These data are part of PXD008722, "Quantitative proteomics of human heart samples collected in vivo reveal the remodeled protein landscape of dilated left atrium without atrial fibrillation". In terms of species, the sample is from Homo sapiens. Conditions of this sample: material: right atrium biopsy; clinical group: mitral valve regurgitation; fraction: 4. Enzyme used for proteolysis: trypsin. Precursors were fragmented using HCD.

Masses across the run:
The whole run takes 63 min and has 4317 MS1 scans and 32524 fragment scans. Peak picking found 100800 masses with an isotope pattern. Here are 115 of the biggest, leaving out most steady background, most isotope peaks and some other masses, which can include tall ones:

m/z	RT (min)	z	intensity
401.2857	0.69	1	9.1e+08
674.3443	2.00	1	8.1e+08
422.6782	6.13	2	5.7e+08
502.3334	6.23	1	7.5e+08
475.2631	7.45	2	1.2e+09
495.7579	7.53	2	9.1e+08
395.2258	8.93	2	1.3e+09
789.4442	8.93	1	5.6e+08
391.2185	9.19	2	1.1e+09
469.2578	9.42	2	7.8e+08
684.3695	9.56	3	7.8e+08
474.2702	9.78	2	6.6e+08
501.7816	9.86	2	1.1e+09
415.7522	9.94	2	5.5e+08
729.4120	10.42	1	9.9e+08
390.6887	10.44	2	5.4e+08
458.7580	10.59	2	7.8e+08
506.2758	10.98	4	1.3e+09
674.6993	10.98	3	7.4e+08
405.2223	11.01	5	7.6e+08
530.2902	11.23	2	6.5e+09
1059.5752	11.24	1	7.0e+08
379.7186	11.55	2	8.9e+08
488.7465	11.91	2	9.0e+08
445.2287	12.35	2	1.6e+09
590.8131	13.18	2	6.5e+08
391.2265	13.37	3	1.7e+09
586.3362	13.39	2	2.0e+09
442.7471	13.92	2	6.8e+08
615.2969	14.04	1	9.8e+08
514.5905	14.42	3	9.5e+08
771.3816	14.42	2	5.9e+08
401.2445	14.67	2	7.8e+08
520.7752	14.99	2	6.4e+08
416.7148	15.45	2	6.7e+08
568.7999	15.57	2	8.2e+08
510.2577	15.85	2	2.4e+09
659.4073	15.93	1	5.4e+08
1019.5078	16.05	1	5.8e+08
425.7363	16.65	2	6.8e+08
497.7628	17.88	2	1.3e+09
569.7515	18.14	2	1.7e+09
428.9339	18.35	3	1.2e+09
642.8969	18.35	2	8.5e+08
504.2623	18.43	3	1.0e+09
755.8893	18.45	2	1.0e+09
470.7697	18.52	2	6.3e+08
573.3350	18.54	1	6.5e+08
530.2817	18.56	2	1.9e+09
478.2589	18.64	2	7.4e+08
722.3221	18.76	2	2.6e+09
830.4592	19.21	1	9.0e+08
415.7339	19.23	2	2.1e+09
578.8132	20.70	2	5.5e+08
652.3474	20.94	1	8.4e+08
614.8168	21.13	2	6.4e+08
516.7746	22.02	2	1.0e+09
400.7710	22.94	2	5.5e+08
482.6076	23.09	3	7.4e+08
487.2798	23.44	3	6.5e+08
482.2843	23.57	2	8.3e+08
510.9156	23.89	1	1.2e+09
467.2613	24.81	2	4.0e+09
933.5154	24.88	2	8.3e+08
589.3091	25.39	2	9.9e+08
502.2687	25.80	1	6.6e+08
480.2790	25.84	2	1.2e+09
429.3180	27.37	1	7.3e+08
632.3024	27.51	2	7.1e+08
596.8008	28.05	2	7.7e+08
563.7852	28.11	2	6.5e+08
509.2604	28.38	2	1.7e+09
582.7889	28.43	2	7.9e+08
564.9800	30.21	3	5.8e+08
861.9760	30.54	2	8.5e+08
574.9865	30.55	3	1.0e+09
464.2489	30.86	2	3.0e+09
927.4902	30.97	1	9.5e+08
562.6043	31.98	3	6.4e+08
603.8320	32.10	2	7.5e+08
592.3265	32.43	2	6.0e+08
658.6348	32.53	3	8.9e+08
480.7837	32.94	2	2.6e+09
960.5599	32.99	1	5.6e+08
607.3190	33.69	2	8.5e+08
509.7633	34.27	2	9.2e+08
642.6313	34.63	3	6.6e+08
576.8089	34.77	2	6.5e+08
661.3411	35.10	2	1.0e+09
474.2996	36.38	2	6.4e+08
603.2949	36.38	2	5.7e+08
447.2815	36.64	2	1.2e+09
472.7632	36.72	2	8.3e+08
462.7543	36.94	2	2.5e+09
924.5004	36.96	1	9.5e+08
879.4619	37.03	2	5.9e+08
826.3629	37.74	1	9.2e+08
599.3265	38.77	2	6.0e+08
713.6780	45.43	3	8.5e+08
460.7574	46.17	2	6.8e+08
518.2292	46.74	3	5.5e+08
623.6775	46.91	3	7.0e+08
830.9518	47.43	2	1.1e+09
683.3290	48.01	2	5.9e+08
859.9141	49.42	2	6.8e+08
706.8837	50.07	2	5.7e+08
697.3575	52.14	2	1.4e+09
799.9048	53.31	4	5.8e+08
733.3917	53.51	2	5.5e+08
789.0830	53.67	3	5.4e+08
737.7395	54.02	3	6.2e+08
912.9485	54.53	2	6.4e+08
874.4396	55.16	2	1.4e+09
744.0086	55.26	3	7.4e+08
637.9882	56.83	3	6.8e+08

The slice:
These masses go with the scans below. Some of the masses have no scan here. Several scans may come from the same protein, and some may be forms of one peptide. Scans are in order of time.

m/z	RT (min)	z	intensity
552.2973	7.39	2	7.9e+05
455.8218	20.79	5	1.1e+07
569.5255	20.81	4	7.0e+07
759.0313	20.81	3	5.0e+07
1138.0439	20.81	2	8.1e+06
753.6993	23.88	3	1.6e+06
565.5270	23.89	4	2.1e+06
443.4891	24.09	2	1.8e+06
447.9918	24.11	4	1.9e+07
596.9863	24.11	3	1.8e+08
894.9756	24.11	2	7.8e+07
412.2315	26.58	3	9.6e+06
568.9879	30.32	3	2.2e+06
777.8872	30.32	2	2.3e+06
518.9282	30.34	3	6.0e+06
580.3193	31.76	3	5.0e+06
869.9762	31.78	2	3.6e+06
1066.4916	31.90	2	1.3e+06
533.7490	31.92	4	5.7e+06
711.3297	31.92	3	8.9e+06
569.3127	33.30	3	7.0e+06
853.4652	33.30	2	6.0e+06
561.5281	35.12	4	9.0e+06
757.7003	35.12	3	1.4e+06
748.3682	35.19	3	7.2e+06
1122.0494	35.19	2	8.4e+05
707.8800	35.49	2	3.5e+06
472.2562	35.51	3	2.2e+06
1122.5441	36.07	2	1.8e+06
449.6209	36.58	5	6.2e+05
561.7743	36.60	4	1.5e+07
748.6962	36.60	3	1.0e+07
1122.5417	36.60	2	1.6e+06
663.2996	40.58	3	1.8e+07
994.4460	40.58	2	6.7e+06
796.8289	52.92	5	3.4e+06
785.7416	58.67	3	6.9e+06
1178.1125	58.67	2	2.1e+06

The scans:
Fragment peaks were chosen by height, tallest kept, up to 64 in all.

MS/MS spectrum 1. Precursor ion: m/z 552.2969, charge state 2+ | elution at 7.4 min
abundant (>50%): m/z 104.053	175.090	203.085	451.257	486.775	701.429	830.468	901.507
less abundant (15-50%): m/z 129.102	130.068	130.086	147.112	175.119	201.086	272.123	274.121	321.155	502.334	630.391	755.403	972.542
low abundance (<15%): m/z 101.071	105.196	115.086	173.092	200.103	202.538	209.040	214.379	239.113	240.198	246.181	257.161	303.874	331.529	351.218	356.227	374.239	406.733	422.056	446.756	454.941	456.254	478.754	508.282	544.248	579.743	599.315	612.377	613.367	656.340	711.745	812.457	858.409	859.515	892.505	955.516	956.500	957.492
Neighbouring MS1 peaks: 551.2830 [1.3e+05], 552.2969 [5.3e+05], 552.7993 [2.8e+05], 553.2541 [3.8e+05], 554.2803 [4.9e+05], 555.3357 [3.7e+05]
Assigned peaks:
101.071 immonium Q
104.053 immonium M
129.102 y1-H2O
130.086 y1-NH3
147.112 y1
173.092 internal-AE-CO
175.090 a2
200.103 internal-AQ
201.086 internal-AE
203.085 b2
246.181 y2
257.161 internal-QK
272.123 internal-AAE
274.121 b3
351.218 y6^2+
356.227 y3-H2O
374.239 y3
406.733 y7-H2O^2+
451.257 y8^2+
456.254 internal-AQKQ
486.775 y9^2+
502.334 y4
613.367 y5-NH3
630.391 y5
701.429 y6
812.457 y7-H2O
830.468 y7
858.409 b8
901.507 y8
955.516 y9-NH3
972.542 y9
Interpretation: MAAEAQKQVK
Reliability: confident, 99%
Not ruled out: n/a
Source protein: Myosin-6 (MYH6, P13533) (or a close relative)

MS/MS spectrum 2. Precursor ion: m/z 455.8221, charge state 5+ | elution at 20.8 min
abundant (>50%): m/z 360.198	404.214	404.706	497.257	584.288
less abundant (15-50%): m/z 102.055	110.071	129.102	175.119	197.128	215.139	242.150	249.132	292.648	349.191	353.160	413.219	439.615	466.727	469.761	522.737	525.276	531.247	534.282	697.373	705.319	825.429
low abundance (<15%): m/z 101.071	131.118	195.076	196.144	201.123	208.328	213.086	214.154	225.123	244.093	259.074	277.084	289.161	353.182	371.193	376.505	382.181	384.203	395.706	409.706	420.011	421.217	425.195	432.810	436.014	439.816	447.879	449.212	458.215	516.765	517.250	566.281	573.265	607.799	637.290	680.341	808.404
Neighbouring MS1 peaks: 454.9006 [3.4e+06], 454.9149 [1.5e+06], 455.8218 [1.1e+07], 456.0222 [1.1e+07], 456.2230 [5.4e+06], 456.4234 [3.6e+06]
Assigned peaks:
101.071 immonium Q
102.055 immonium E
110.071 immonium H
129.102 b2^2+
175.119 y1
201.123 internal-LS
214.154 internal-IQ-CO
242.150 internal-IQ
244.093 internal-NE
249.132 y4^2+
259.074 internal-M(+15.99)E-H2O
277.084 internal-M(+15.99)E
289.161 y2
292.648 y5^2+
349.191 y6^2+
353.160 b6^2+
353.182 internal-EIQ-H2O
360.198 y3
371.193 internal-EIQ
404.214 y7-H2O^2+
404.706 y7-NH3^2+
409.706 b7^2+
413.219 y7^2+
458.215 b8-NH3^2+
466.727 b8^2+
469.761 y8^2+
497.257 y4
522.737 b9-NH3^2+
525.276 y9-H2O^2+
531.247 b9^2+
534.282 y9^2+
566.281 y5-H2O
573.265 b5-NH3
584.288 y5
607.799 y10^2+
680.341 y6-NH3
697.373 y6
705.319 b6
808.404 y7-NH3
825.429 y7
Interpretation: KKM(+15.99)EGDLNEM(+15.99)EIQLSHANR
Reliability: confident, 99%
Not ruled out: n/a
Source protein: Myosin-6 (MYH6, P13533) (or a close relative)

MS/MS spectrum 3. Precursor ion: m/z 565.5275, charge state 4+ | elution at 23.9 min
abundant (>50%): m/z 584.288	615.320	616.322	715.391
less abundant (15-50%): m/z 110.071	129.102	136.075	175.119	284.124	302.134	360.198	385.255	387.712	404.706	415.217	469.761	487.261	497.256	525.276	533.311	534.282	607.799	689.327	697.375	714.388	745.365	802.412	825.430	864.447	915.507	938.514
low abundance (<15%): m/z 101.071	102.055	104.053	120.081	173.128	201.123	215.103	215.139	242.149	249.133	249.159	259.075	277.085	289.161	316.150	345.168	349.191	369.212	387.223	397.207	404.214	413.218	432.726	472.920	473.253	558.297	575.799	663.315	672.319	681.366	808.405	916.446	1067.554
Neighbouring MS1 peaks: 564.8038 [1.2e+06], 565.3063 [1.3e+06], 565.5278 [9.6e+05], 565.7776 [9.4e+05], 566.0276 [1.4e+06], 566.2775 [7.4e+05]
Relative to scan 2, the neutral mass is about 15.99 Da lighter. Shared peaks include that scan's y5, y6, y6^2+, y7, y7^2+, y8^2+, y9^2+ and y10^2+. Moved by the same mass, divided by the ion's charge: scan 2's b6 to 689.327, b6^2+ to 345.168.
Assigned peaks:
101.071 immonium Q
102.055 immonium E
104.053 immonium M
110.071 immonium H
129.102 b2^2+
173.128 internal-LS-CO
175.119 y1
201.123 internal-LS
242.149 internal-IQ
249.133 y4^2+
259.075 internal-EM(+15.99)-H2O
277.085 internal-EM(+15.99)
289.161 y2
345.168 b6^2+
349.191 y6^2+
360.198 y3
404.214 y7-H2O^2+
404.706 y7-NH3^2+
413.218 y7^2+
469.761 y8^2+
497.256 y4
525.276 y9-H2O^2+
534.282 y9^2+
575.799 y10-CH4SO^2+
584.288 y5
607.799 y10^2+
663.315 y11-H2O^2+
672.319 y11^2+
689.327 b6
697.375 y6
802.412 b7
808.405 y7-NH3
825.430 y7
916.446 b8
938.514 y8
1067.554 y9
Interpretation: KKMEGDLNEM(+15.99)EIQLSHANR
Reliability: confident, 99%
Not ruled out: n/a
Source protein: Myosin-6 (MYH6, P13533) (or a close relative)

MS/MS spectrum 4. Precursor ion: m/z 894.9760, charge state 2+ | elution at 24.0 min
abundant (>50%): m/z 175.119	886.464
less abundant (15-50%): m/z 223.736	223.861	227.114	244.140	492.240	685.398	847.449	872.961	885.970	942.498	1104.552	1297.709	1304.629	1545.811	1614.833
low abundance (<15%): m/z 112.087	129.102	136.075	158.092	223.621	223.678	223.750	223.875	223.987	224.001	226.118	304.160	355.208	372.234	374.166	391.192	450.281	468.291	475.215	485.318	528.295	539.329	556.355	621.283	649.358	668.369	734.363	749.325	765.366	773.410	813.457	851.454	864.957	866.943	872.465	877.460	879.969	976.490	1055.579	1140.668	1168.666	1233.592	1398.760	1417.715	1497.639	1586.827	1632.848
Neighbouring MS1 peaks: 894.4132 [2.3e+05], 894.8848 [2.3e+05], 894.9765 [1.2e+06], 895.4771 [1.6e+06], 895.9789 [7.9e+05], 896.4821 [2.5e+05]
Assigned peaks:
112.087 immonium R-NH3
158.092 y1-NH3
175.119 y1
227.114 b2-NH3
244.140 b2
304.160 y2
355.208 b3-NH3
372.234 b3
374.166 y3-NH3
391.192 y3
468.291 b4-NH3
475.215 y4-NH3
485.318 b4
492.240 y4
528.295 b9^2+
539.329 b5-NH3
556.355 b5
621.283 y5
649.358 b11^2+
668.369 b6-NH3
685.398 b6
734.363 y6
773.410 y13^2+
813.457 b7
847.449 y7
851.454 y14^2+
885.970 p-H2O^2+
886.464 p-NH3^2+
942.498 b8
976.490 y8
1055.579 b9
1104.552 y9
1140.668 a10
1168.666 b10
1233.592 y10
1297.709 b11
1304.629 y11
1398.760 b12
1417.715 y12
1545.811 y13
1586.827 a14
1614.833 b14
Interpretation: SRKLAEQELIETSER
Reliability: confident, 99%
Not ruled out: n/a
Source protein: Myosin-6 (MYH6, P13533) (or a close relative)

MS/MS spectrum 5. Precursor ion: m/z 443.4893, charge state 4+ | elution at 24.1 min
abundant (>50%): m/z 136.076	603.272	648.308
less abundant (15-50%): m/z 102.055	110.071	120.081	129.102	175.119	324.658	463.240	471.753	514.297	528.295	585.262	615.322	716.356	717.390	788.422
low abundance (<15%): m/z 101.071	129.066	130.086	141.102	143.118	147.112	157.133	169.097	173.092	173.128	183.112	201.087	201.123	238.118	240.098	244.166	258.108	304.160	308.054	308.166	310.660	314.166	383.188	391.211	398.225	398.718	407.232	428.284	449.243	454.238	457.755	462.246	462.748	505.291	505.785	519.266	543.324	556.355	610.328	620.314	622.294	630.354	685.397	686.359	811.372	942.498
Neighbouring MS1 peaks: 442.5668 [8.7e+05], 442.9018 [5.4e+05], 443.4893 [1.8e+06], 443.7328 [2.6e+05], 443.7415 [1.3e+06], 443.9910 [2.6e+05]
Assigned peaks:
101.071 immonium Q
102.055 immonium E
175.119 y1
304.160 y2
398.225 b7-H2O^2+
398.718 b7-NH3^2+
407.232 b7^2+
462.748 b8-H2O^2+
463.240 b8-NH3^2+
471.753 b8^2+
528.295 b9^2+
556.355 b5
585.262 y5-H2O
603.272 y5
685.397 b6
716.356 y6
942.498 b8
Interpretation: SRKLAEQELIET(-18.01)SER
Reliability: possible, 50%
Not ruled out: SRKLAEQELIETS(-18.01)ER [unlikely, 25%]; SRKLAEQELIE(-18.01)TSER [unlikely, 10%]
The doubt is over which residue is modified.
Source protein: Myosin-6 (MYH6, P13533) (or a close relative)

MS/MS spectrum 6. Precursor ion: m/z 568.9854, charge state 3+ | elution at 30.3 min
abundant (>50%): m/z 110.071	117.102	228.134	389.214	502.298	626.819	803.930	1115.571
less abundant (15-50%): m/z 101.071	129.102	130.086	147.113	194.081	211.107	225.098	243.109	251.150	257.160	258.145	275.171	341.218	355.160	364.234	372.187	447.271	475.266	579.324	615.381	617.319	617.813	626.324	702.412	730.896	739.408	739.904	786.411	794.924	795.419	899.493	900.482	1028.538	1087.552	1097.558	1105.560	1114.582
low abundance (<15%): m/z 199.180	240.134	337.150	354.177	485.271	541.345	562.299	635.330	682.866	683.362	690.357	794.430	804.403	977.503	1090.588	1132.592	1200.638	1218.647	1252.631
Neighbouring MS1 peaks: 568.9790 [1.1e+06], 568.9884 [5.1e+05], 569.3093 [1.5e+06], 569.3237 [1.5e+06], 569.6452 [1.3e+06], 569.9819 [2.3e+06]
Assigned peaks: none
Interpretation: none found

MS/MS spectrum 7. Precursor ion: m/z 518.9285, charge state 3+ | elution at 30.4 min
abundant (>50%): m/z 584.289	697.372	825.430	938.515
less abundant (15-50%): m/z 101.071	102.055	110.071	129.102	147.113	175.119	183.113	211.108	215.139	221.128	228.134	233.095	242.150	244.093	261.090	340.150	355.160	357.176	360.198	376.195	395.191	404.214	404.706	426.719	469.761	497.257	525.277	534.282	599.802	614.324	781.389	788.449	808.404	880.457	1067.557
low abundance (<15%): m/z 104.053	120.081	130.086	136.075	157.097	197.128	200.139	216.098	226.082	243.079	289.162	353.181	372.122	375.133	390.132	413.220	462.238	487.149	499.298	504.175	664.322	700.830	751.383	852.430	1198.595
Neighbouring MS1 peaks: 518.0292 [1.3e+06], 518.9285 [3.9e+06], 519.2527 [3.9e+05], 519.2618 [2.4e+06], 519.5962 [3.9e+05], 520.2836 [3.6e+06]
Compared with scan 3, the neutral mass is about 704.32 Da lighter. The peaks in common include that scan's y5, y6, y7, y7^2+, y8, y8^2+, y9 and y9^2+.
Assigned peaks:
101.071 immonium Q
102.055 immonium E
104.053 immonium M
110.071 immonium H
175.119 y1
200.139 a2
211.108 b2-NH3
216.098 internal-NE-CO
226.082 internal-NE-H2O
228.134 b2
233.095 internal-EM-CO
242.150 internal-IQ
243.079 internal-EM-H2O
244.093 internal-NE
261.090 internal-EM
289.162 y2
340.150 b3-NH3
357.176 b3
360.198 y3
372.122 internal-EME-H2O
375.133 internal-NEM
390.132 internal-EME
404.214 y7-H2O^2+
404.706 y7-NH3^2+
413.220 y7^2+
469.761 y8^2+
497.257 y4
504.175 internal-NEME
525.277 y9-H2O^2+
534.282 y9^2+
584.289 y5
599.802 y10^2+
664.322 y11^2+
697.372 y6
808.404 y7-NH3
825.430 y7
938.515 y8
1067.557 y9
1198.595 y10
Interpretation: LNEMEIQLSHANR
Reliability: confident, 99%
Not ruled out: n/a
Source protein: Myosin-6 (MYH6, P13533) (or a close relative)

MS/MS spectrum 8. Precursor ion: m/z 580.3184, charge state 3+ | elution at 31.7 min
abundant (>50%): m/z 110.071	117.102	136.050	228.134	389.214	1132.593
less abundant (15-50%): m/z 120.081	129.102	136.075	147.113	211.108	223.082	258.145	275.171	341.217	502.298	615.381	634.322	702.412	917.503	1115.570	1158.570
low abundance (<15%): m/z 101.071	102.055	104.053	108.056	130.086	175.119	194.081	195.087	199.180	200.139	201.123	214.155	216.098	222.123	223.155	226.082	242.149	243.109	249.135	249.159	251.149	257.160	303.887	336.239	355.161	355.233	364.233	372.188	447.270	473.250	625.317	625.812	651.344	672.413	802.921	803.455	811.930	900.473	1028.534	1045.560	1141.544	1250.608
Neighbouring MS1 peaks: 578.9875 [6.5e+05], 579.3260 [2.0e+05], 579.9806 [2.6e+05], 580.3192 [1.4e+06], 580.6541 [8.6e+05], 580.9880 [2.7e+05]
Assigned peaks:
101.071 immonium Q
110.071 immonium H
129.102 y1-H2O
130.086 y1-NH3
147.113 y1
200.139 a2
201.123 internal-SL
211.108 b2-NH3
214.155 internal-QL-CO
216.098 internal-SQ
228.134 b2
242.149 internal-QL
243.109 internal-QN
257.160 y2-H2O
258.145 y2-NH3
275.171 y2
341.217 b3
355.233 internal-QLL
372.188 y3-NH3
389.214 y3
502.298 y4
615.381 y5
634.322 y11-H2O^2+
702.412 y6
803.455 y7
811.930 y14-NH3^2+
900.473 y8-NH3
917.503 y8
1028.534 y9-NH3
1045.560 y9
1115.570 y10-NH3
1132.593 y10
Interpretation: VQLLH(+15.99)SQNTSLINQK
Reliability: likely, 75%
Not ruled out: n/a
Source protein: Myosin-6 (MYH6, P13533) (or a close relative), if the peptide is right

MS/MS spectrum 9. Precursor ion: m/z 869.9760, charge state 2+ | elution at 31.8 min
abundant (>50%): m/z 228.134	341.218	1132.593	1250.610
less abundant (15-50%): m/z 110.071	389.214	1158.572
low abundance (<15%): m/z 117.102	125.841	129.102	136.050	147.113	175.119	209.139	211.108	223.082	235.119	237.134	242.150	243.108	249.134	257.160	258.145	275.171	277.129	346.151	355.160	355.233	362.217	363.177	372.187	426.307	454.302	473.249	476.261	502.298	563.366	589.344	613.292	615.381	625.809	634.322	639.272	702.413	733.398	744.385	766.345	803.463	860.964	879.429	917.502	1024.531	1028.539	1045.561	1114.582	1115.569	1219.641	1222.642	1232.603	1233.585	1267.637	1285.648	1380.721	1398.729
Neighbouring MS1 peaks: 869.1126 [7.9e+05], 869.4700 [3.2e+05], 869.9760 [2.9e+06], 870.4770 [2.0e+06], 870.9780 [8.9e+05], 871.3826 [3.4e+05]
Assigned peaks:
110.071 immonium H
129.102 y1-H2O
147.113 y1
211.108 b2-NH3
228.134 b2
242.150 internal-QL
243.108 internal-QN
257.160 y2-H2O
258.145 y2-NH3
275.171 y2
341.218 b3
355.233 internal-QLL
372.187 y3-NH3
389.214 y3
426.307 a4
454.302 b4
502.298 y4
589.344 b5-H2O
615.381 y5
634.322 y11-H2O^2+
702.413 y6
803.463 y7
860.964 p-H2O^2+
917.502 y8
1028.539 y9-NH3
1045.561 y9
1114.582 y10-H2O
1115.569 y10-NH3
1132.593 y10
1219.641 b11-H2O
1267.637 y11-H2O
1285.648 y11
1380.721 y12-H2O
1398.729 y12
Interpretation: VQLLH(+15.99)SQNTSLINQK
Reliability: probable, 90%
Not ruled out: n/a
Source protein: Myosin-6 (MYH6, P13533) (or a close relative)

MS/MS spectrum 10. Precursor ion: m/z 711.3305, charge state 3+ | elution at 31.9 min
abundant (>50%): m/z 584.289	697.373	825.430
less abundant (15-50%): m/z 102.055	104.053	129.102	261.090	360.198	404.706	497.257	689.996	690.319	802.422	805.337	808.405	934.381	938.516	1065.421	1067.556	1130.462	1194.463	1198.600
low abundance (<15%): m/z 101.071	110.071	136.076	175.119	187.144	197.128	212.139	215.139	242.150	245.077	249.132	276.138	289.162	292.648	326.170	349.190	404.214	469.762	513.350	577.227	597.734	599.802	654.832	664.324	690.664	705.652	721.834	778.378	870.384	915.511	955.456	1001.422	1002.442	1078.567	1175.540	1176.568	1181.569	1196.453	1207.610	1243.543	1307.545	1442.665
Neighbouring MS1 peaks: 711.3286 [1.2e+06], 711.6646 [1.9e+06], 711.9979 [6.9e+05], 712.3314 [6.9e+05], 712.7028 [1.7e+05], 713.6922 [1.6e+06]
Against scan 3, the neutral mass is about 127.11 Da lighter. Recurring here: scan 3's y4^2+, y5, y6, y6^2+, y7, y8, y8^2+ and y9.
Assigned peaks:
101.071 immonium Q
102.055 immonium E
104.053 immonium M
110.071 immonium H
175.119 y1
212.139 b2-CH4SO
242.150 internal-IQ
245.077 internal-N(+0.98)E
249.132 y4^2+
261.090 internal-EM
276.138 b2
289.162 y2
292.648 y5^2+
349.190 y6^2+
360.198 y3
404.214 y7-H2O^2+
404.706 y7-NH3^2+
469.762 y8^2+
497.257 y4
577.227 b5
584.289 y5
597.734 b10^2+
599.802 y10^2+
664.324 y11^2+
689.996 p-CH4SO^3+
697.373 y6
705.652 p-NH3^3+
721.834 y12^2+
778.378 y13^2+
805.337 b7
808.405 y7-NH3
825.430 y7
870.384 b8-CH4SO
934.381 b8
938.516 y8
1001.422 b9-CH4SO
1002.442 y17^2+
1065.421 b9
1067.556 y9
1130.462 b10-CH4SO
1181.569 y10-NH3
1194.463 b10
1198.600 y10
1243.543 b11-CH4SO
1307.545 b11
1442.665 y12
Interpretation: KM(+15.99)EGDLN(+0.98)EMEIQLSHANR
Reliability: confident, 99%
Not ruled out: n/a
Source protein: Myosin-6 (MYH6, P13533) (or a close relative)

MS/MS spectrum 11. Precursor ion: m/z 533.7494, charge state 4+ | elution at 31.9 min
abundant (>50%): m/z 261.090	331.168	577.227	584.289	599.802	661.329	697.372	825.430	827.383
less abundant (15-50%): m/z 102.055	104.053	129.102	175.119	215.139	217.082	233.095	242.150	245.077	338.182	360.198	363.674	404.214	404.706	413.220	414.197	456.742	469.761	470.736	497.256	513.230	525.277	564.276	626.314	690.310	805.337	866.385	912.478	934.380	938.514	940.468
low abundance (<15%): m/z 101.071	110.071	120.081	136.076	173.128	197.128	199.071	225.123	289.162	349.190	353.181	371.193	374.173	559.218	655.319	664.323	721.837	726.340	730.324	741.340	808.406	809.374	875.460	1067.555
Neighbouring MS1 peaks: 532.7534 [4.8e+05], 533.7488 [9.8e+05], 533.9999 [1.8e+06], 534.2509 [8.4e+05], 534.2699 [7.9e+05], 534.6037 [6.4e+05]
The same neutral mass as scan 10, at another charge and at about the same time. Recurring here: scan 10's y6^2+, y7, y8, y8^2+, y9, y10^2+, y11^2+ and y12^2+.
Assigned peaks:
101.071 immonium Q
102.055 immonium E
104.053 immonium M
110.071 immonium H
175.119 y1
217.082 internal-N(+0.98)E-CO
233.095 internal-EM-CO
242.150 internal-IQ
245.077 internal-N(+0.98)E
261.090 internal-EM
289.162 y2
338.182 internal-LSH
349.190 y6^2+
353.181 internal-EIQ-H2O
360.198 y3
371.193 internal-EIQ
374.173 internal-MEI
404.214 y7-H2O^2+
404.706 y7-NH3^2+
413.220 y7^2+
469.761 y8^2+
497.256 y4
513.230 b5-CH4SO
525.277 y9-H2O^2+
559.218 b5-H2O
577.227 b5
584.289 y5
599.802 y10^2+
626.314 b6-CH4SO
655.319 y11-H2O^2+
664.323 y11^2+
690.310 b6
697.372 y6
721.837 y12^2+
741.340 b7-CH4SO
805.337 b7
808.406 y7-NH3
825.430 y7
827.383 y14-NH3^2+
934.380 b8
938.514 y8
1067.555 y9
Interpretation: KM(+15.99)EGDLN(+0.98)EMEIQLSHANR
Reliability: confident, 99%
Not ruled out: n/a
Source protein: Myosin-6 (MYH6, P13533) (or a close relative)

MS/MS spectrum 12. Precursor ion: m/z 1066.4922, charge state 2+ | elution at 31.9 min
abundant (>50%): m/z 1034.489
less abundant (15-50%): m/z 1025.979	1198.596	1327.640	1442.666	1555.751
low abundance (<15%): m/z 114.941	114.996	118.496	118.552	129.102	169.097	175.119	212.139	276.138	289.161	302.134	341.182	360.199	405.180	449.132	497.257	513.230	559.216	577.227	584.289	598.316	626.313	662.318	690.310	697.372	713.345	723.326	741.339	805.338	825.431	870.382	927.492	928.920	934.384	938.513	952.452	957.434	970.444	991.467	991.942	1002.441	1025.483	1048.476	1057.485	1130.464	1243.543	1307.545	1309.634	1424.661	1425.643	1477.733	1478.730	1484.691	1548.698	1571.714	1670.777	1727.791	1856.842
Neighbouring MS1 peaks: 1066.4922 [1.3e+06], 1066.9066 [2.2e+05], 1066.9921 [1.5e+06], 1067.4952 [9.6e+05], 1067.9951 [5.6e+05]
The same neutral mass as scan 10, at another charge and at about the same time. The peaks in common include scan 10's y4, y5, y6, y7, y8, y10, y12 and y17^2+.
Assigned peaks:
175.119 y1
212.139 b2-CH4SO
276.138 b2
289.161 y2
341.182 b3-CH4SO
360.199 y3
405.180 b3
449.132 internal-M(+15.99)EGD
497.257 y4
513.230 b5-CH4SO
559.216 b5-H2O
577.227 b5
584.289 y5
626.313 b6-CH4SO
662.318 a6
690.310 b6
697.372 y6
741.339 b7-CH4SO
805.338 b7
825.431 y7
870.382 b8-CH4SO
928.920 y16^2+
934.384 b8
938.513 y8
970.444 y17-CH4SO^2+
1002.441 y17^2+
1034.489 p-CH4SO^2+
1057.485 p-H2O^2+
1130.464 b10-CH4SO
1198.596 y10
1243.543 b11-CH4SO
1307.545 b11
1309.634 y11-H2O
1327.640 y11
1424.661 y12-H2O
1425.643 y12-NH3
1442.666 y12
1484.691 b13-CH4SO
1548.698 b13
1555.751 y13
1571.714 b14-CH4SO
1670.777 y14
1727.791 y15
1856.842 y16
Interpretation: KM(+15.99)EGDLN(+0.98)EMEIQLSHANR
Reliability: confident, 99%
Not ruled out: n/a
Source protein: Myosin-6 (MYH6, P13533) (or a close relative)

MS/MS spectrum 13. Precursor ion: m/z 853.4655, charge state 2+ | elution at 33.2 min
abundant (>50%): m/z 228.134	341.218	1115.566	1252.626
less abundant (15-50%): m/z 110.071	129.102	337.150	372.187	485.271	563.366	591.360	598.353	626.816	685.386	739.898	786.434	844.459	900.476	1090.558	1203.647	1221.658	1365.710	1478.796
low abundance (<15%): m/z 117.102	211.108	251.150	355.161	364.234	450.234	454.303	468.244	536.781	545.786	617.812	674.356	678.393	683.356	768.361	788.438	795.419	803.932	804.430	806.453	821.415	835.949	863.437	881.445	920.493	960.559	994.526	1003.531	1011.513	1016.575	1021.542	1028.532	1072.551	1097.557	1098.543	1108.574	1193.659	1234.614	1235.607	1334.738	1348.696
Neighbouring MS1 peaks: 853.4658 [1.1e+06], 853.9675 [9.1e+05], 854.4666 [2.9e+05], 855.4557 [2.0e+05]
Compared with scan 9, this peptide measures about 33.02 Da lighter. The peaks in common include scan 9's b2, b3 and b4. Shifted by that mass: scan 9's y11 to 1252.626, y12 to 1365.710.
Assigned peaks:
110.071 immonium H
129.102 y1-H2O
211.108 b2-NH3
228.134 b2
251.150 internal-LH
341.218 b3
355.161 y3-NH3
364.234 internal-LLH
372.187 y3
454.303 b4
468.244 y4-NH3
485.271 y4
545.786 b10-H2O^2+
563.366 a5
591.360 b5
598.353 y5
617.812 y11-H2O^2+
626.816 y11^2+
674.356 y12-H2O^2+
678.393 b6
683.356 y12^2+
685.386 y6
739.898 y13^2+
786.434 y7
788.438 b7-H2O
795.419 y14-NH3^2+
803.932 y14^2+
804.430 y14^2+ iso1
806.453 b7
844.459 p-H2O^2+
900.476 y8
920.493 b8
1003.531 b9-H2O
1011.513 y9-NH3
1021.542 b9
1028.532 y9
1090.558 b10-H2O
1097.557 y10-H2O
1098.543 y10-NH3
1108.574 b10
1115.566 y10
1193.659 a11
1203.647 b11-H2O
1221.658 b11
1234.614 y11-H2O
1235.607 y11-NH3
1252.626 y11
1334.738 b12
1365.710 y12
1478.796 y13
Interpretation: VQLLHSQNTSLIN(-17.03)QK
Reliability: possible, 55%
Not ruled out: VQLLHSQNTSLINQ(-17.03)K [unlikely, 20%]
The doubt is over which residue is modified.
Source protein: Myosin-6 (MYH6, P13533) (or a close relative), if the peptide is right

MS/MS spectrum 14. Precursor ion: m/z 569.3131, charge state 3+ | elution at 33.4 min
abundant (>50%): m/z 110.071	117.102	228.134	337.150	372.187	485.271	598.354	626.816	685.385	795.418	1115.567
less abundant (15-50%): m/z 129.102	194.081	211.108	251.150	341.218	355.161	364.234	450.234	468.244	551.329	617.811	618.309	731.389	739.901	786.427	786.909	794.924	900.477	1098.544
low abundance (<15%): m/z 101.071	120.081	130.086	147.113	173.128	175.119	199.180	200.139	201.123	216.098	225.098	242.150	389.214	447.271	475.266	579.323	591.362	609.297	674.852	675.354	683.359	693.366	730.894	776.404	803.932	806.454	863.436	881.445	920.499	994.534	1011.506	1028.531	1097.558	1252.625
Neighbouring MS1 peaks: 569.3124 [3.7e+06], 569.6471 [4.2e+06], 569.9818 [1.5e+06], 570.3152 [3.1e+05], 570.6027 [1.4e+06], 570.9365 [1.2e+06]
Relative to scan 9, this peptide measures about 33.02 Da lighter. Shared peaks include scan 9's b2, b3 and y1. Shifted by that mass: scan 9's y11 to 1252.625.
Assigned peaks:
101.071 immonium Q
110.071 immonium H
129.102 y1-H2O
130.086 y1-NH3
147.113 y1
173.128 internal-SL-CO
200.139 a2
201.123 internal-SL
211.108 b2-NH3
216.098 internal-SQ
225.098 internal-HS
228.134 b2
242.150 internal-QL
251.150 internal-LH
341.218 b3
355.161 y3-NH3
364.234 internal-LLH
372.187 y3
468.244 y4-NH3
485.271 y4
591.362 b5
598.354 y5
617.811 y11-H2O^2+
618.309 y11-NH3^2+
626.816 y11^2+
674.852 y12-NH3^2+
675.354 y12-NH3^2+ iso1
683.359 y12^2+
685.385 y6
730.894 y13-H2O^2+
731.389 y13-NH3^2+
739.901 y13^2+
794.924 y14-H2O^2+
795.418 y14-NH3^2+
803.932 y14^2+
806.454 b7
900.477 y8
920.499 b8
1011.506 y9-NH3
1028.531 y9
1097.558 y10-H2O
1098.544 y10-NH3
1115.567 y10
1252.625 y11
Interpretation: VQLLHSQNTSLIN(-17.03)QK
Reliability: possible, 55%
Not ruled out: VQLLHSQNTSLINQ(-17.03)K [unlikely, 20%]
The doubt is over which residue is modified.
Source protein: Myosin-6 (MYH6, P13533) (or a close relative), if the peptide is right

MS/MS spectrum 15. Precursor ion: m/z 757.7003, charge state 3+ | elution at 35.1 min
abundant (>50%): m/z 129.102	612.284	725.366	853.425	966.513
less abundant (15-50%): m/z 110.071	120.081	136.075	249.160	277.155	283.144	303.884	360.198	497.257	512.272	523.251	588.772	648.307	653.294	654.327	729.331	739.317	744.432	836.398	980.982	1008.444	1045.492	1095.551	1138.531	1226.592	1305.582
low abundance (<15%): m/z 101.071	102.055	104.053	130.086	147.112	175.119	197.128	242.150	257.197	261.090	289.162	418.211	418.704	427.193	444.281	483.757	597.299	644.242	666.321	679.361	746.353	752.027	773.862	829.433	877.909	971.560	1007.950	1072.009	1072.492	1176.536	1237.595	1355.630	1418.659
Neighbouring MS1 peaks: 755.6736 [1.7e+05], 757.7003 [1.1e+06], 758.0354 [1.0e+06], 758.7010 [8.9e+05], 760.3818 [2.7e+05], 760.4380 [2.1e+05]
Compared with scan 2, the neutral mass is about 4.00 Da lighter. Shared peaks include scan 2's b2^2+, y1, y2, y3 and y4.
Assigned peaks:
101.071 immonium Q
102.055 immonium E
104.053 immonium M
110.071 immonium H
129.102 b2^2+
175.119 y1
242.150 internal-IQ
257.197 b2
261.090 internal-ME
289.162 y2
360.198 y3
418.211 y7-H2O^2+
418.704 y7-NH3^2+
483.757 y8^2+
497.257 y4
523.251 b9^2+
588.772 b10^2+
612.284 y5
653.294 b11^2+
725.366 y6
752.027 p-NH3^3+
773.862 b13^2+
836.398 y7-NH3
853.425 y7
877.909 y15^2+
966.513 y8
1007.950 y17^2+
1045.492 b9
1095.551 y9
1176.536 b10
1226.592 y10
1305.582 b11
1355.630 y11
1418.659 b12
Interpretation: KKMEGDLNEMEIQLS(+27.99)HANR
Reliability: probable, 90%
Not ruled out: n/a
Source protein: Myosin-6 (MYH6, P13533) (or a close relative)

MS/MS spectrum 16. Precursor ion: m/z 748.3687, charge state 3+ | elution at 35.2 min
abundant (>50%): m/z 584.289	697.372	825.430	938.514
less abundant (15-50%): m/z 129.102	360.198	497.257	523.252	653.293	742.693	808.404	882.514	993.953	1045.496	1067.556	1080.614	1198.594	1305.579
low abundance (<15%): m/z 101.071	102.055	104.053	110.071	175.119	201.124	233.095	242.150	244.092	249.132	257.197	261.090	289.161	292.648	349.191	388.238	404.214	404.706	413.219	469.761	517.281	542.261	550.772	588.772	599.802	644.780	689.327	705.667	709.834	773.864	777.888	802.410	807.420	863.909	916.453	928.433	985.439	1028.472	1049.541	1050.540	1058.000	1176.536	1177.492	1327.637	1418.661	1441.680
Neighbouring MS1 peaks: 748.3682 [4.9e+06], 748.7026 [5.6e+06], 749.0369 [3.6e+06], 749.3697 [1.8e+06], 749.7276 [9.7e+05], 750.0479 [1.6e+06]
Relative to scan 3, this peptide measures about 16.00 Da lighter. The peaks in common include scan 3's y5, y6, y6^2+, y7, y7^2+, y8, y8^2+ and y9. Moved by the same mass, divided by the ion's charge: that scan's y10^2+ to 599.802.
Assigned peaks:
101.071 immonium Q
102.055 immonium E
104.053 immonium M
110.071 immonium H
129.102 b2^2+
175.119 y1
201.124 internal-LS
233.095 internal-ME-CO
242.150 internal-IQ
244.092 internal-NE
249.132 y4^2+
257.197 b2
261.090 internal-ME
289.161 y2
292.648 y5^2+
349.191 y6^2+
360.198 y3
388.238 b3
404.214 y7-H2O^2+
404.706 y7-NH3^2+
413.219 y7^2+
469.761 y8^2+
497.257 y4
517.281 b4
523.252 b9^2+
584.289 y5
588.772 b10^2+
599.802 y10^2+
644.780 b11-NH3^2+
653.293 b11^2+
689.327 b6
697.372 y6
705.667 y18^3+
709.834 b12^2+
742.693 p-NH3^3+
773.864 b13^2+
777.888 y13^2+
802.410 b7
807.420 y7-H2O
808.404 y7-NH3
825.430 y7
863.909 y15^2+
916.453 b8
928.433 y16^2+
938.514 y8
985.439 y17-NH3^2+
993.953 y17^2+
1028.472 b9-NH3
1045.496 b9
1049.541 y9-H2O
1050.540 y9-NH3
1058.000 y18^2+
1067.556 y9
1176.536 b10
1198.594 y10
1305.579 b11
1327.637 y11
1418.661 b12
1441.680 y12
Interpretation: KKMEGDLNEMEIQLSHANR
Reliability: confident, 99%
Not ruled out: n/a
Source protein: Myosin-6 (MYH6, P13533) (or a close relative)

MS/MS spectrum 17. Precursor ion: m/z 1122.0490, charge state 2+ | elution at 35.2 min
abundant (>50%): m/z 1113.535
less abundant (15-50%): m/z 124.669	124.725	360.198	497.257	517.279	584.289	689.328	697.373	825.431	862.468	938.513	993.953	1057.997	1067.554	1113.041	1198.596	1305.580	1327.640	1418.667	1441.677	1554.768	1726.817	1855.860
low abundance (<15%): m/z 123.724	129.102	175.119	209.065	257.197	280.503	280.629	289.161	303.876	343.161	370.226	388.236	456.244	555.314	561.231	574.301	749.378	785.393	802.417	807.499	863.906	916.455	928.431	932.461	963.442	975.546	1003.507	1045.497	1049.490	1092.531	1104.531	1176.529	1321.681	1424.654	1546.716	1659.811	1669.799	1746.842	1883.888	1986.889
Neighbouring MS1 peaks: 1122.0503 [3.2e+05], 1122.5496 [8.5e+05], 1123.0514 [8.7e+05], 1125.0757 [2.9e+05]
Same neutral mass as scan 16, in a different charge state and at about the same time. Shared peaks include that scan's y9, y10, y11, y12, y15^2+, y16^2+, y17^2+ and y18^2+.
Assigned peaks:
175.119 y1
257.197 b2
289.161 y2
343.161 internal-DLN
360.198 y3
370.226 b3-H2O
388.236 b3
497.257 y4
517.279 b4
574.301 b5
584.289 y5
689.328 b6
697.373 y6
785.393 b7-NH3
802.417 b7
825.431 y7
863.906 y15^2+
916.455 b8
928.431 y16^2+
938.513 y8
993.953 y17^2+
1045.497 b9
1049.490 y18-NH3^2+
1057.997 y18^2+
1067.554 y9
1113.041 p-H2O^2+
1113.535 p-NH3^2+
1176.529 b10
1198.596 y10
1305.580 b11
1327.640 y11
1418.667 b12
1424.654 y12-NH3
1441.677 y12
1546.716 b13
1554.768 y13
1659.811 b14
1669.799 y14
1726.817 y15
1746.842 b15
1855.860 y16
1883.888 b16
1986.889 y17
Interpretation: KKMEGDLNEMEIQLSHANR
Reliability: confident, 99%
Not ruled out: n/a
Source protein: Myosin-6 (MYH6, P13533) (or a close relative)

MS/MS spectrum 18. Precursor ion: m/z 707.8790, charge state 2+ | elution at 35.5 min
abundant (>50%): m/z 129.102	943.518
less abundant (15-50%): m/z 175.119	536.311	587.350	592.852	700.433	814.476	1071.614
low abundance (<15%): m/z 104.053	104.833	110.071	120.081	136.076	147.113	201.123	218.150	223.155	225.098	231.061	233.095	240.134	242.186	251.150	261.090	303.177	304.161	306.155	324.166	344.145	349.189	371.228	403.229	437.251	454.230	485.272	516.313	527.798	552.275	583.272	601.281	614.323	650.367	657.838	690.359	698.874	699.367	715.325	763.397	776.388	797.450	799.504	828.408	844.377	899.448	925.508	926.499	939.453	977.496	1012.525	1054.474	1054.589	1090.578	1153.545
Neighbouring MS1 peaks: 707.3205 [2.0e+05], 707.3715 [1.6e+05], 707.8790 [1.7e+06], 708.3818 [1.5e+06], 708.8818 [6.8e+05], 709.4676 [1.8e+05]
Assigned peaks:
175.119 y1
231.061 b2
242.186 internal-LK
304.161 y2
344.145 b3
371.228 internal-LKE
403.229 y3
454.230 b4-H2O
485.272 internal-LKEN
516.313 y4
527.798 y9-NH3^2+
536.311 y9^2+
583.272 b5-H2O
587.350 y5
592.852 y10^2+
601.281 b5
650.367 y11^2+
698.874 p-H2O^2+
699.367 p-NH3^2+
700.433 y6
715.325 b6
797.450 y7-NH3
814.476 y7
828.408 b7
899.448 b8
925.508 y8-H2O
926.499 y8-NH3
943.518 y8
1012.525 b9
1054.589 y9-NH3
1071.614 y9
Interpretation: DDLKENIAIVER
Reliability: confident, 99%
Not ruled out: n/a
Source protein: Myosin-6 (MYH6, P13533) (or a close relative)

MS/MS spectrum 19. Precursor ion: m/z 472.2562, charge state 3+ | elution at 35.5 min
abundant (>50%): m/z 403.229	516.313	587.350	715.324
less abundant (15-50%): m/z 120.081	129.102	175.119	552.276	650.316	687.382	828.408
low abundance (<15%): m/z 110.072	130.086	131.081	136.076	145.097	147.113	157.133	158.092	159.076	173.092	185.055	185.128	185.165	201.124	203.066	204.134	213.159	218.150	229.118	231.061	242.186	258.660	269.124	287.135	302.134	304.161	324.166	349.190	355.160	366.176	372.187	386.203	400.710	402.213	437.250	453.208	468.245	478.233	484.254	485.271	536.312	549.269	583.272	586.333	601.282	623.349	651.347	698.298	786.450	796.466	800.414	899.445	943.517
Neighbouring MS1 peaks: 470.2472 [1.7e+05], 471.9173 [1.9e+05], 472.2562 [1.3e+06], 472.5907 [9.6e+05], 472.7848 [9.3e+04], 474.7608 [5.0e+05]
Same neutral mass as scan 18, at another charge and at about the same time. The peaks in common include scan 18's b8, y1, y2, y3, y4, y5, y8 and y9^2+.
Assigned peaks:
157.133 internal-IA-CO
158.092 y1-NH3
175.119 y1
185.128 internal-IA
185.165 internal-IV-CO
201.124 internal-DL-CO
203.066 a2
213.159 internal-IV
229.118 internal-DL
231.061 b2
242.186 internal-LK
258.660 y4^2+
287.135 y2-NH3
304.161 y2
372.187 internal-KEN
386.203 y3-NH3
403.229 y3
485.271 internal-LKEN
516.313 y4
536.312 y9^2+
583.272 b5-H2O
587.350 y5
601.282 b5
698.298 b6-NH3
715.324 b6
796.466 y7-H2O
800.414 a7
828.408 b7
899.445 b8
943.517 y8
Interpretation: DDLKENIAIVER
Reliability: confident, 99%
Not ruled out: n/a
Source protein: Myosin-6 (MYH6, P13533) (or a close relative)

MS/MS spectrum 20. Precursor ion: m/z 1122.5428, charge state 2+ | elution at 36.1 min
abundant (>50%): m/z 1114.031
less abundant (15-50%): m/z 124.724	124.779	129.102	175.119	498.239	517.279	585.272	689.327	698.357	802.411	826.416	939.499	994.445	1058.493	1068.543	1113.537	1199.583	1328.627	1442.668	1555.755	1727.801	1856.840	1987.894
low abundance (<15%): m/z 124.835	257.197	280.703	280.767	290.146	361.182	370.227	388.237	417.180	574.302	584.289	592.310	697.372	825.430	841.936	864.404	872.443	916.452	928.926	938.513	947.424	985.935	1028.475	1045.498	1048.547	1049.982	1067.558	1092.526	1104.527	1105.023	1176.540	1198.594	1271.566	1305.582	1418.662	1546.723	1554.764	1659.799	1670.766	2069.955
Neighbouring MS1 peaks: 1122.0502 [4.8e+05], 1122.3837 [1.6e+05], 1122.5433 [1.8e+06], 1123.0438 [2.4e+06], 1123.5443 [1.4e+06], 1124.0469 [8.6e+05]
Relative to scan 16, the neutral mass is about 0.99 Da heavier. The peaks in common include that scan's b6, b7, b8, b9, b10, b11, b12 and y1. Moved by the same mass: that scan's y2 to 290.146, y3 to 361.182, y4 to 498.239, y5 to 585.272, y6 to 698.357.
Assigned peaks:
175.119 y1
257.197 b2
290.146 y2
361.182 y3
370.227 b3-H2O
388.237 b3
498.239 y4
517.279 b4
574.302 b5
585.272 y5
689.327 b6
698.357 y6
802.411 b7
826.416 y7
864.404 y15^2+
916.452 b8
928.926 y16^2+
939.499 y8
985.935 y17-NH3^2+
994.445 y17^2+
1028.475 b9-NH3
1045.498 b9
1049.982 y18-NH3^2+
1058.493 y18^2+
1068.543 y9
1113.537 p-H2O^2+
1114.031 p-NH3^2+
1176.540 b10
1199.583 y10
1305.582 b11
1328.627 y11
1418.662 b12
1442.668 y12
1546.723 b13
1555.755 y13
1659.799 b14
1670.766 y14
1727.801 y15
1856.840 y16
1987.894 y17
2069.955 b18
Interpretation: KKMEGDLNEMEIQLSHAN(+0.98)R
Reliability: confident, 99%
Not ruled out: n/a
Source protein: Myosin-6 (MYH6, P13533) (or a close relative)

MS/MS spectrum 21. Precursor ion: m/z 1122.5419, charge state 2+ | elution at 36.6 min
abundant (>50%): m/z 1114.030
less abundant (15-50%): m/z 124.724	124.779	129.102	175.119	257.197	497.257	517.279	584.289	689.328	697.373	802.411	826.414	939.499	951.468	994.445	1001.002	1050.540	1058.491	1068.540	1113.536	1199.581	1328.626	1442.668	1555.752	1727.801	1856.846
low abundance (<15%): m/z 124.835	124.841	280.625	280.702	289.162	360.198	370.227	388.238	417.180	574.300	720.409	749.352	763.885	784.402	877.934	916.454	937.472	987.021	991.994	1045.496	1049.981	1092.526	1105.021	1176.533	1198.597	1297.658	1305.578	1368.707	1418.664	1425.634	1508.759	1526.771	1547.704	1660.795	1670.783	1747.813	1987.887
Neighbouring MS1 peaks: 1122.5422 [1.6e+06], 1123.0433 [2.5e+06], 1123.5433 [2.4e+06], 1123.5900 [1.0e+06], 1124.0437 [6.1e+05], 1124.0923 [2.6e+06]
Same precursor as scan 20. A modification may sit on another residue here, which would move the fragments between the two sites. The peaks in common include that scan's y12, y13, y14, y15, y16, y17, y17^2+ and y18^2+.
Assigned peaks:
175.119 y1
257.197 b2
289.162 y2
360.198 y3
370.227 b3-H2O
388.238 b3
497.257 y4
517.279 b4
574.300 b5
584.289 y5
689.328 b6
697.373 y6
784.402 b7-H2O
802.411 b7
826.414 y7
916.454 b8
939.499 y8
994.445 y17^2+
1045.496 b9
1049.981 y18-NH3^2+
1050.540 y9-H2O
1058.491 y18^2+
1068.540 y9
1113.536 p-H2O^2+
1114.030 p-NH3^2+
1176.533 b10
1199.581 y10
1305.578 b11
1328.626 y11
1418.664 b12
1425.634 y12-NH3
1442.668 y12
1547.704 b13
1555.752 y13
1660.795 b14
1670.783 y14
1727.801 y15
1747.813 b15
1856.846 y16
1987.887 y17
Interpretation: KKMEGDLNEMEIQ(+0.98)LSHANR
Reliability: confident, 99%
Not ruled out: n/a
Source protein: Myosin-6 (MYH6, P13533) (or a close relative)

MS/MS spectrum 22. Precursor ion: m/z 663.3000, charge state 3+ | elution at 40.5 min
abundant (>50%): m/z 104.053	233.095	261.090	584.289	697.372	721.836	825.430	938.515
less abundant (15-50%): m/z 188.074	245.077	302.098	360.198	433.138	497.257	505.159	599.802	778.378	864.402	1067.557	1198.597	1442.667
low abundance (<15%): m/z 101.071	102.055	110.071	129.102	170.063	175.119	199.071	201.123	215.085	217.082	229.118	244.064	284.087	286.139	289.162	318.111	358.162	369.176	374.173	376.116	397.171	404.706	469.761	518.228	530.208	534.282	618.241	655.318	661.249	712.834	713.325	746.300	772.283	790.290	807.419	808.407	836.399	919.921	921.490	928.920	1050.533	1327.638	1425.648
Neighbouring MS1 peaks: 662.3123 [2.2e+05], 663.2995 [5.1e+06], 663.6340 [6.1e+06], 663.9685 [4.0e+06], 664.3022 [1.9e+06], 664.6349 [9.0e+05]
Compared with scan 21, this peptide measures about 256.19 Da lighter. Shared peaks include scan 21's y1, y2, y3, y4, y5, y6 and y12. Shifted by that mass: that scan's b4 to 261.090 (b2 here), b5 to 318.111 (b3 here), b6 to 433.138 (b4 here).
Assigned peaks:
101.071 immonium Q
102.055 immonium E
104.053 immonium M
110.071 immonium H
175.119 y1
201.123 internal-LS
217.082 internal-N(+0.98)E-CO
229.118 internal-DL
233.095 a2
245.077 internal-N(+0.98)E
261.090 b2
284.087 internal-EGD-H2O
286.139 internal-GDL
289.162 y2
302.098 internal-EGD
318.111 b3
358.162 internal-LN(+0.98)E
360.198 y3
374.173 internal-MEI
376.116 internal-N(+0.98)EM
404.706 y7-NH3^2+
433.138 b4
469.761 y8^2+
497.257 y4
505.159 internal-N(+0.98)EME
534.282 y9^2+
584.289 y5
599.802 y10^2+
655.318 y11-H2O^2+
661.249 b6
697.372 y6
712.834 y12-H2O^2+
713.325 y12-NH3^2+
721.836 y12^2+
772.283 b7-H2O
778.378 y13^2+
790.290 b7
807.419 y7-H2O
808.407 y7-NH3
825.430 y7
864.402 y15^2+
919.921 y16-H2O^2+
921.490 y8-NH3
928.920 y16^2+
938.515 y8
1050.533 y9-NH3
1067.557 y9
1198.597 y10
1327.638 y11
1425.648 y12-NH3
1442.667 y12
Interpretation: MEGDLN(+0.98)EMEIQLSHANR
Reliability: confident, 99%
Not ruled out: n/a
Source protein: Myosin-6 (MYH6, P13533) (or a close relative)

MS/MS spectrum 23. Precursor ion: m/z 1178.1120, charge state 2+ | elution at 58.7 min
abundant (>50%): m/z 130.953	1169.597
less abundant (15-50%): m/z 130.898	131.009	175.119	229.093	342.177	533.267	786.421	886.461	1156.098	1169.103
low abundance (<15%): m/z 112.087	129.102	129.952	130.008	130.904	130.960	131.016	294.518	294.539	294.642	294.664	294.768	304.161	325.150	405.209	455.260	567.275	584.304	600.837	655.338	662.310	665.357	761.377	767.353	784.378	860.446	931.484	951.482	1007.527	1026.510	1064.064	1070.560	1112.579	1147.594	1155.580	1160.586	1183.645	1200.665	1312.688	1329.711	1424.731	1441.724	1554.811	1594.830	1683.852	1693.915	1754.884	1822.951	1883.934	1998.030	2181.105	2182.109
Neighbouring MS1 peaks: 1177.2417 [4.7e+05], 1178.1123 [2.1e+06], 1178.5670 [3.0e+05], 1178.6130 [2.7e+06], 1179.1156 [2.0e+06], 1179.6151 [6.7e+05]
Assigned peaks:
112.087 immonium R-NH3
175.119 y1
229.093 b2
304.161 y2
325.150 b3-NH3
342.177 b3
405.209 y3
455.260 b4
533.267 y4
567.275 b5-NH3
584.304 b5
600.837 y10^2+
655.338 b6
662.310 y5
665.357 y11^2+
761.377 y6
767.353 b7-NH3
784.378 b7
786.421 y13^2+
860.446 y7
886.461 y15^2+
931.484 y8
1007.527 y17^2+
1026.510 b9
1064.064 y18^2+
1070.560 y9-NH3
1112.579 y19-NH3^2+
1169.103 p-H2O^2+
1169.597 p-NH3^2+
1183.645 y10-NH3
1200.665 y10
1312.688 y11-NH3
1329.711 y11
1424.731 b12
1441.724 y12-NH3
1554.811 y13-NH3
1594.830 b14
1683.852 y14-NH3
1693.915 b15
1754.884 y15-NH3
1822.951 b16
1883.934 y16-NH3
2181.105 b19
2182.109 b19 iso1
Interpretation: NNLLQ(+0.98)AELEELRAVVEQTER
Reliability: confident, 99%
Not ruled out: n/a
Source protein: Myosin-6 (MYH6, P13533) (or a close relative)

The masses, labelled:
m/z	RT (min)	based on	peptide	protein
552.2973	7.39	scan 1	MAAEAQKQVK	MYH6 (or a close relative)
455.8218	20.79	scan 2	KKM(+15.99)EGDLNEM(+15.99)EIQLSHANR	MYH6 (or a close relative)
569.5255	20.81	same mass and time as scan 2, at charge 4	KKM(+15.99)EGDLNEM(+15.99)EIQLSHANR	MYH6 (or a close relative)
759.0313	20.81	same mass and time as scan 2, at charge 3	KKM(+15.99)EGDLNEM(+15.99)EIQLSHANR	MYH6 (or a close relative)
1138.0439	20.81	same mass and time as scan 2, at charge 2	KKM(+15.99)EGDLNEM(+15.99)EIQLSHANR	MYH6 (or a close relative)
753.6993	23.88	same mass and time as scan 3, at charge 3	KKMEGDLNEM(+15.99)EIQLSHANR	MYH6 (or a close relative)
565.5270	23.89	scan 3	KKMEGDLNEM(+15.99)EIQLSHANR	MYH6 (or a close relative)
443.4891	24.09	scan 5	SRKLAEQELIET(-18.01)SER (site uncertain)	MYH6 (or a close relative)
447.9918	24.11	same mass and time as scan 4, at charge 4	SRKLAEQELIETSER	MYH6 (or a close relative)
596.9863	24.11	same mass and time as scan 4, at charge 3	SRKLAEQELIETSER	MYH6 (or a close relative)
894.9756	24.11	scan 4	SRKLAEQELIETSER	MYH6 (or a close relative)
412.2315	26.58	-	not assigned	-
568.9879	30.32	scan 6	not assigned	-
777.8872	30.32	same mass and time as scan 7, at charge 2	LNEMEIQLSHANR	MYH6 (or a close relative)
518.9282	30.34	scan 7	LNEMEIQLSHANR	MYH6 (or a close relative)
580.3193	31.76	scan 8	VQLLH(+15.99)SQNTSLINQK (uncertain)	MYH6 (or a close relative), if the peptide is right
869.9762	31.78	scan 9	VQLLH(+15.99)SQNTSLINQK	MYH6 (or a close relative)
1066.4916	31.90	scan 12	KM(+15.99)EGDLN(+0.98)EMEIQLSHANR	MYH6 (or a close relative)
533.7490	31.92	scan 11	KM(+15.99)EGDLN(+0.98)EMEIQLSHANR	MYH6 (or a close relative)
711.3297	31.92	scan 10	KM(+15.99)EGDLN(+0.98)EMEIQLSHANR	MYH6 (or a close relative)
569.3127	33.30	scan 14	VQLLHSQNTSLIN(-17.03)QK (uncertain)	MYH6 (or a close relative), if the peptide is right
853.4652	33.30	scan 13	VQLLHSQNTSLIN(-17.03)QK (uncertain)	MYH6 (or a close relative), if the peptide is right
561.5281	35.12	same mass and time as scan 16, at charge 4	KKMEGDLNEMEIQLSHANR	MYH6 (or a close relative)
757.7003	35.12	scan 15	KKMEGDLNEMEIQLS(+27.99)HANR	MYH6 (or a close relative)
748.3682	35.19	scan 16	KKMEGDLNEMEIQLSHANR	MYH6 (or a close relative)
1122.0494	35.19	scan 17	KKMEGDLNEMEIQLSHANR	MYH6 (or a close relative)
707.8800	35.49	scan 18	DDLKENIAIVER	MYH6 (or a close relative)
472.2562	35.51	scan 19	DDLKENIAIVER	MYH6 (or a close relative)
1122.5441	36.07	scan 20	KKMEGDLNEMEIQLSHAN(+0.98)R	MYH6 (or a close relative)
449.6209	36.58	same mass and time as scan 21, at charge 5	KKMEGDLNEMEIQ(+0.98)LSHANR	MYH6 (or a close relative)
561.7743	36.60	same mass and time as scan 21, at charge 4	KKMEGDLNEMEIQ(+0.98)LSHANR	MYH6 (or a close relative)
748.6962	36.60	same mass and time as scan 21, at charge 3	KKMEGDLNEMEIQ(+0.98)LSHANR	MYH6 (or a close relative)
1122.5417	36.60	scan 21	KKMEGDLNEMEIQ(+0.98)LSHANR	MYH6 (or a close relative)
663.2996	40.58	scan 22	MEGDLN(+0.98)EMEIQLSHANR	MYH6 (or a close relative)
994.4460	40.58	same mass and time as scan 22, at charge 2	MEGDLN(+0.98)EMEIQLSHANR	MYH6 (or a close relative)
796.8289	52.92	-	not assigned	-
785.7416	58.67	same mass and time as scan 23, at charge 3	NNLLQ(+0.98)AELEELRAVVEQTER	MYH6 (or a close relative)
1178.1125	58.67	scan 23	NNLLQ(+0.98)AELEELRAVVEQTER	MYH6 (or a close relative)

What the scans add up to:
- Scans 1, 2, 3, 4, 5, 7, 9, 10, 11, 12, 15, 16, 17, 18, 19, 20, 21, 22 and 23: 9 peptides of Myosin-6 (MYH6, P13533). These scans cover residues 1618-1646, 1667-1678 and 1680-1729 of its 1939 residues. Each could also come from a close relative. Scans 8, 13 and 14 may belong here too.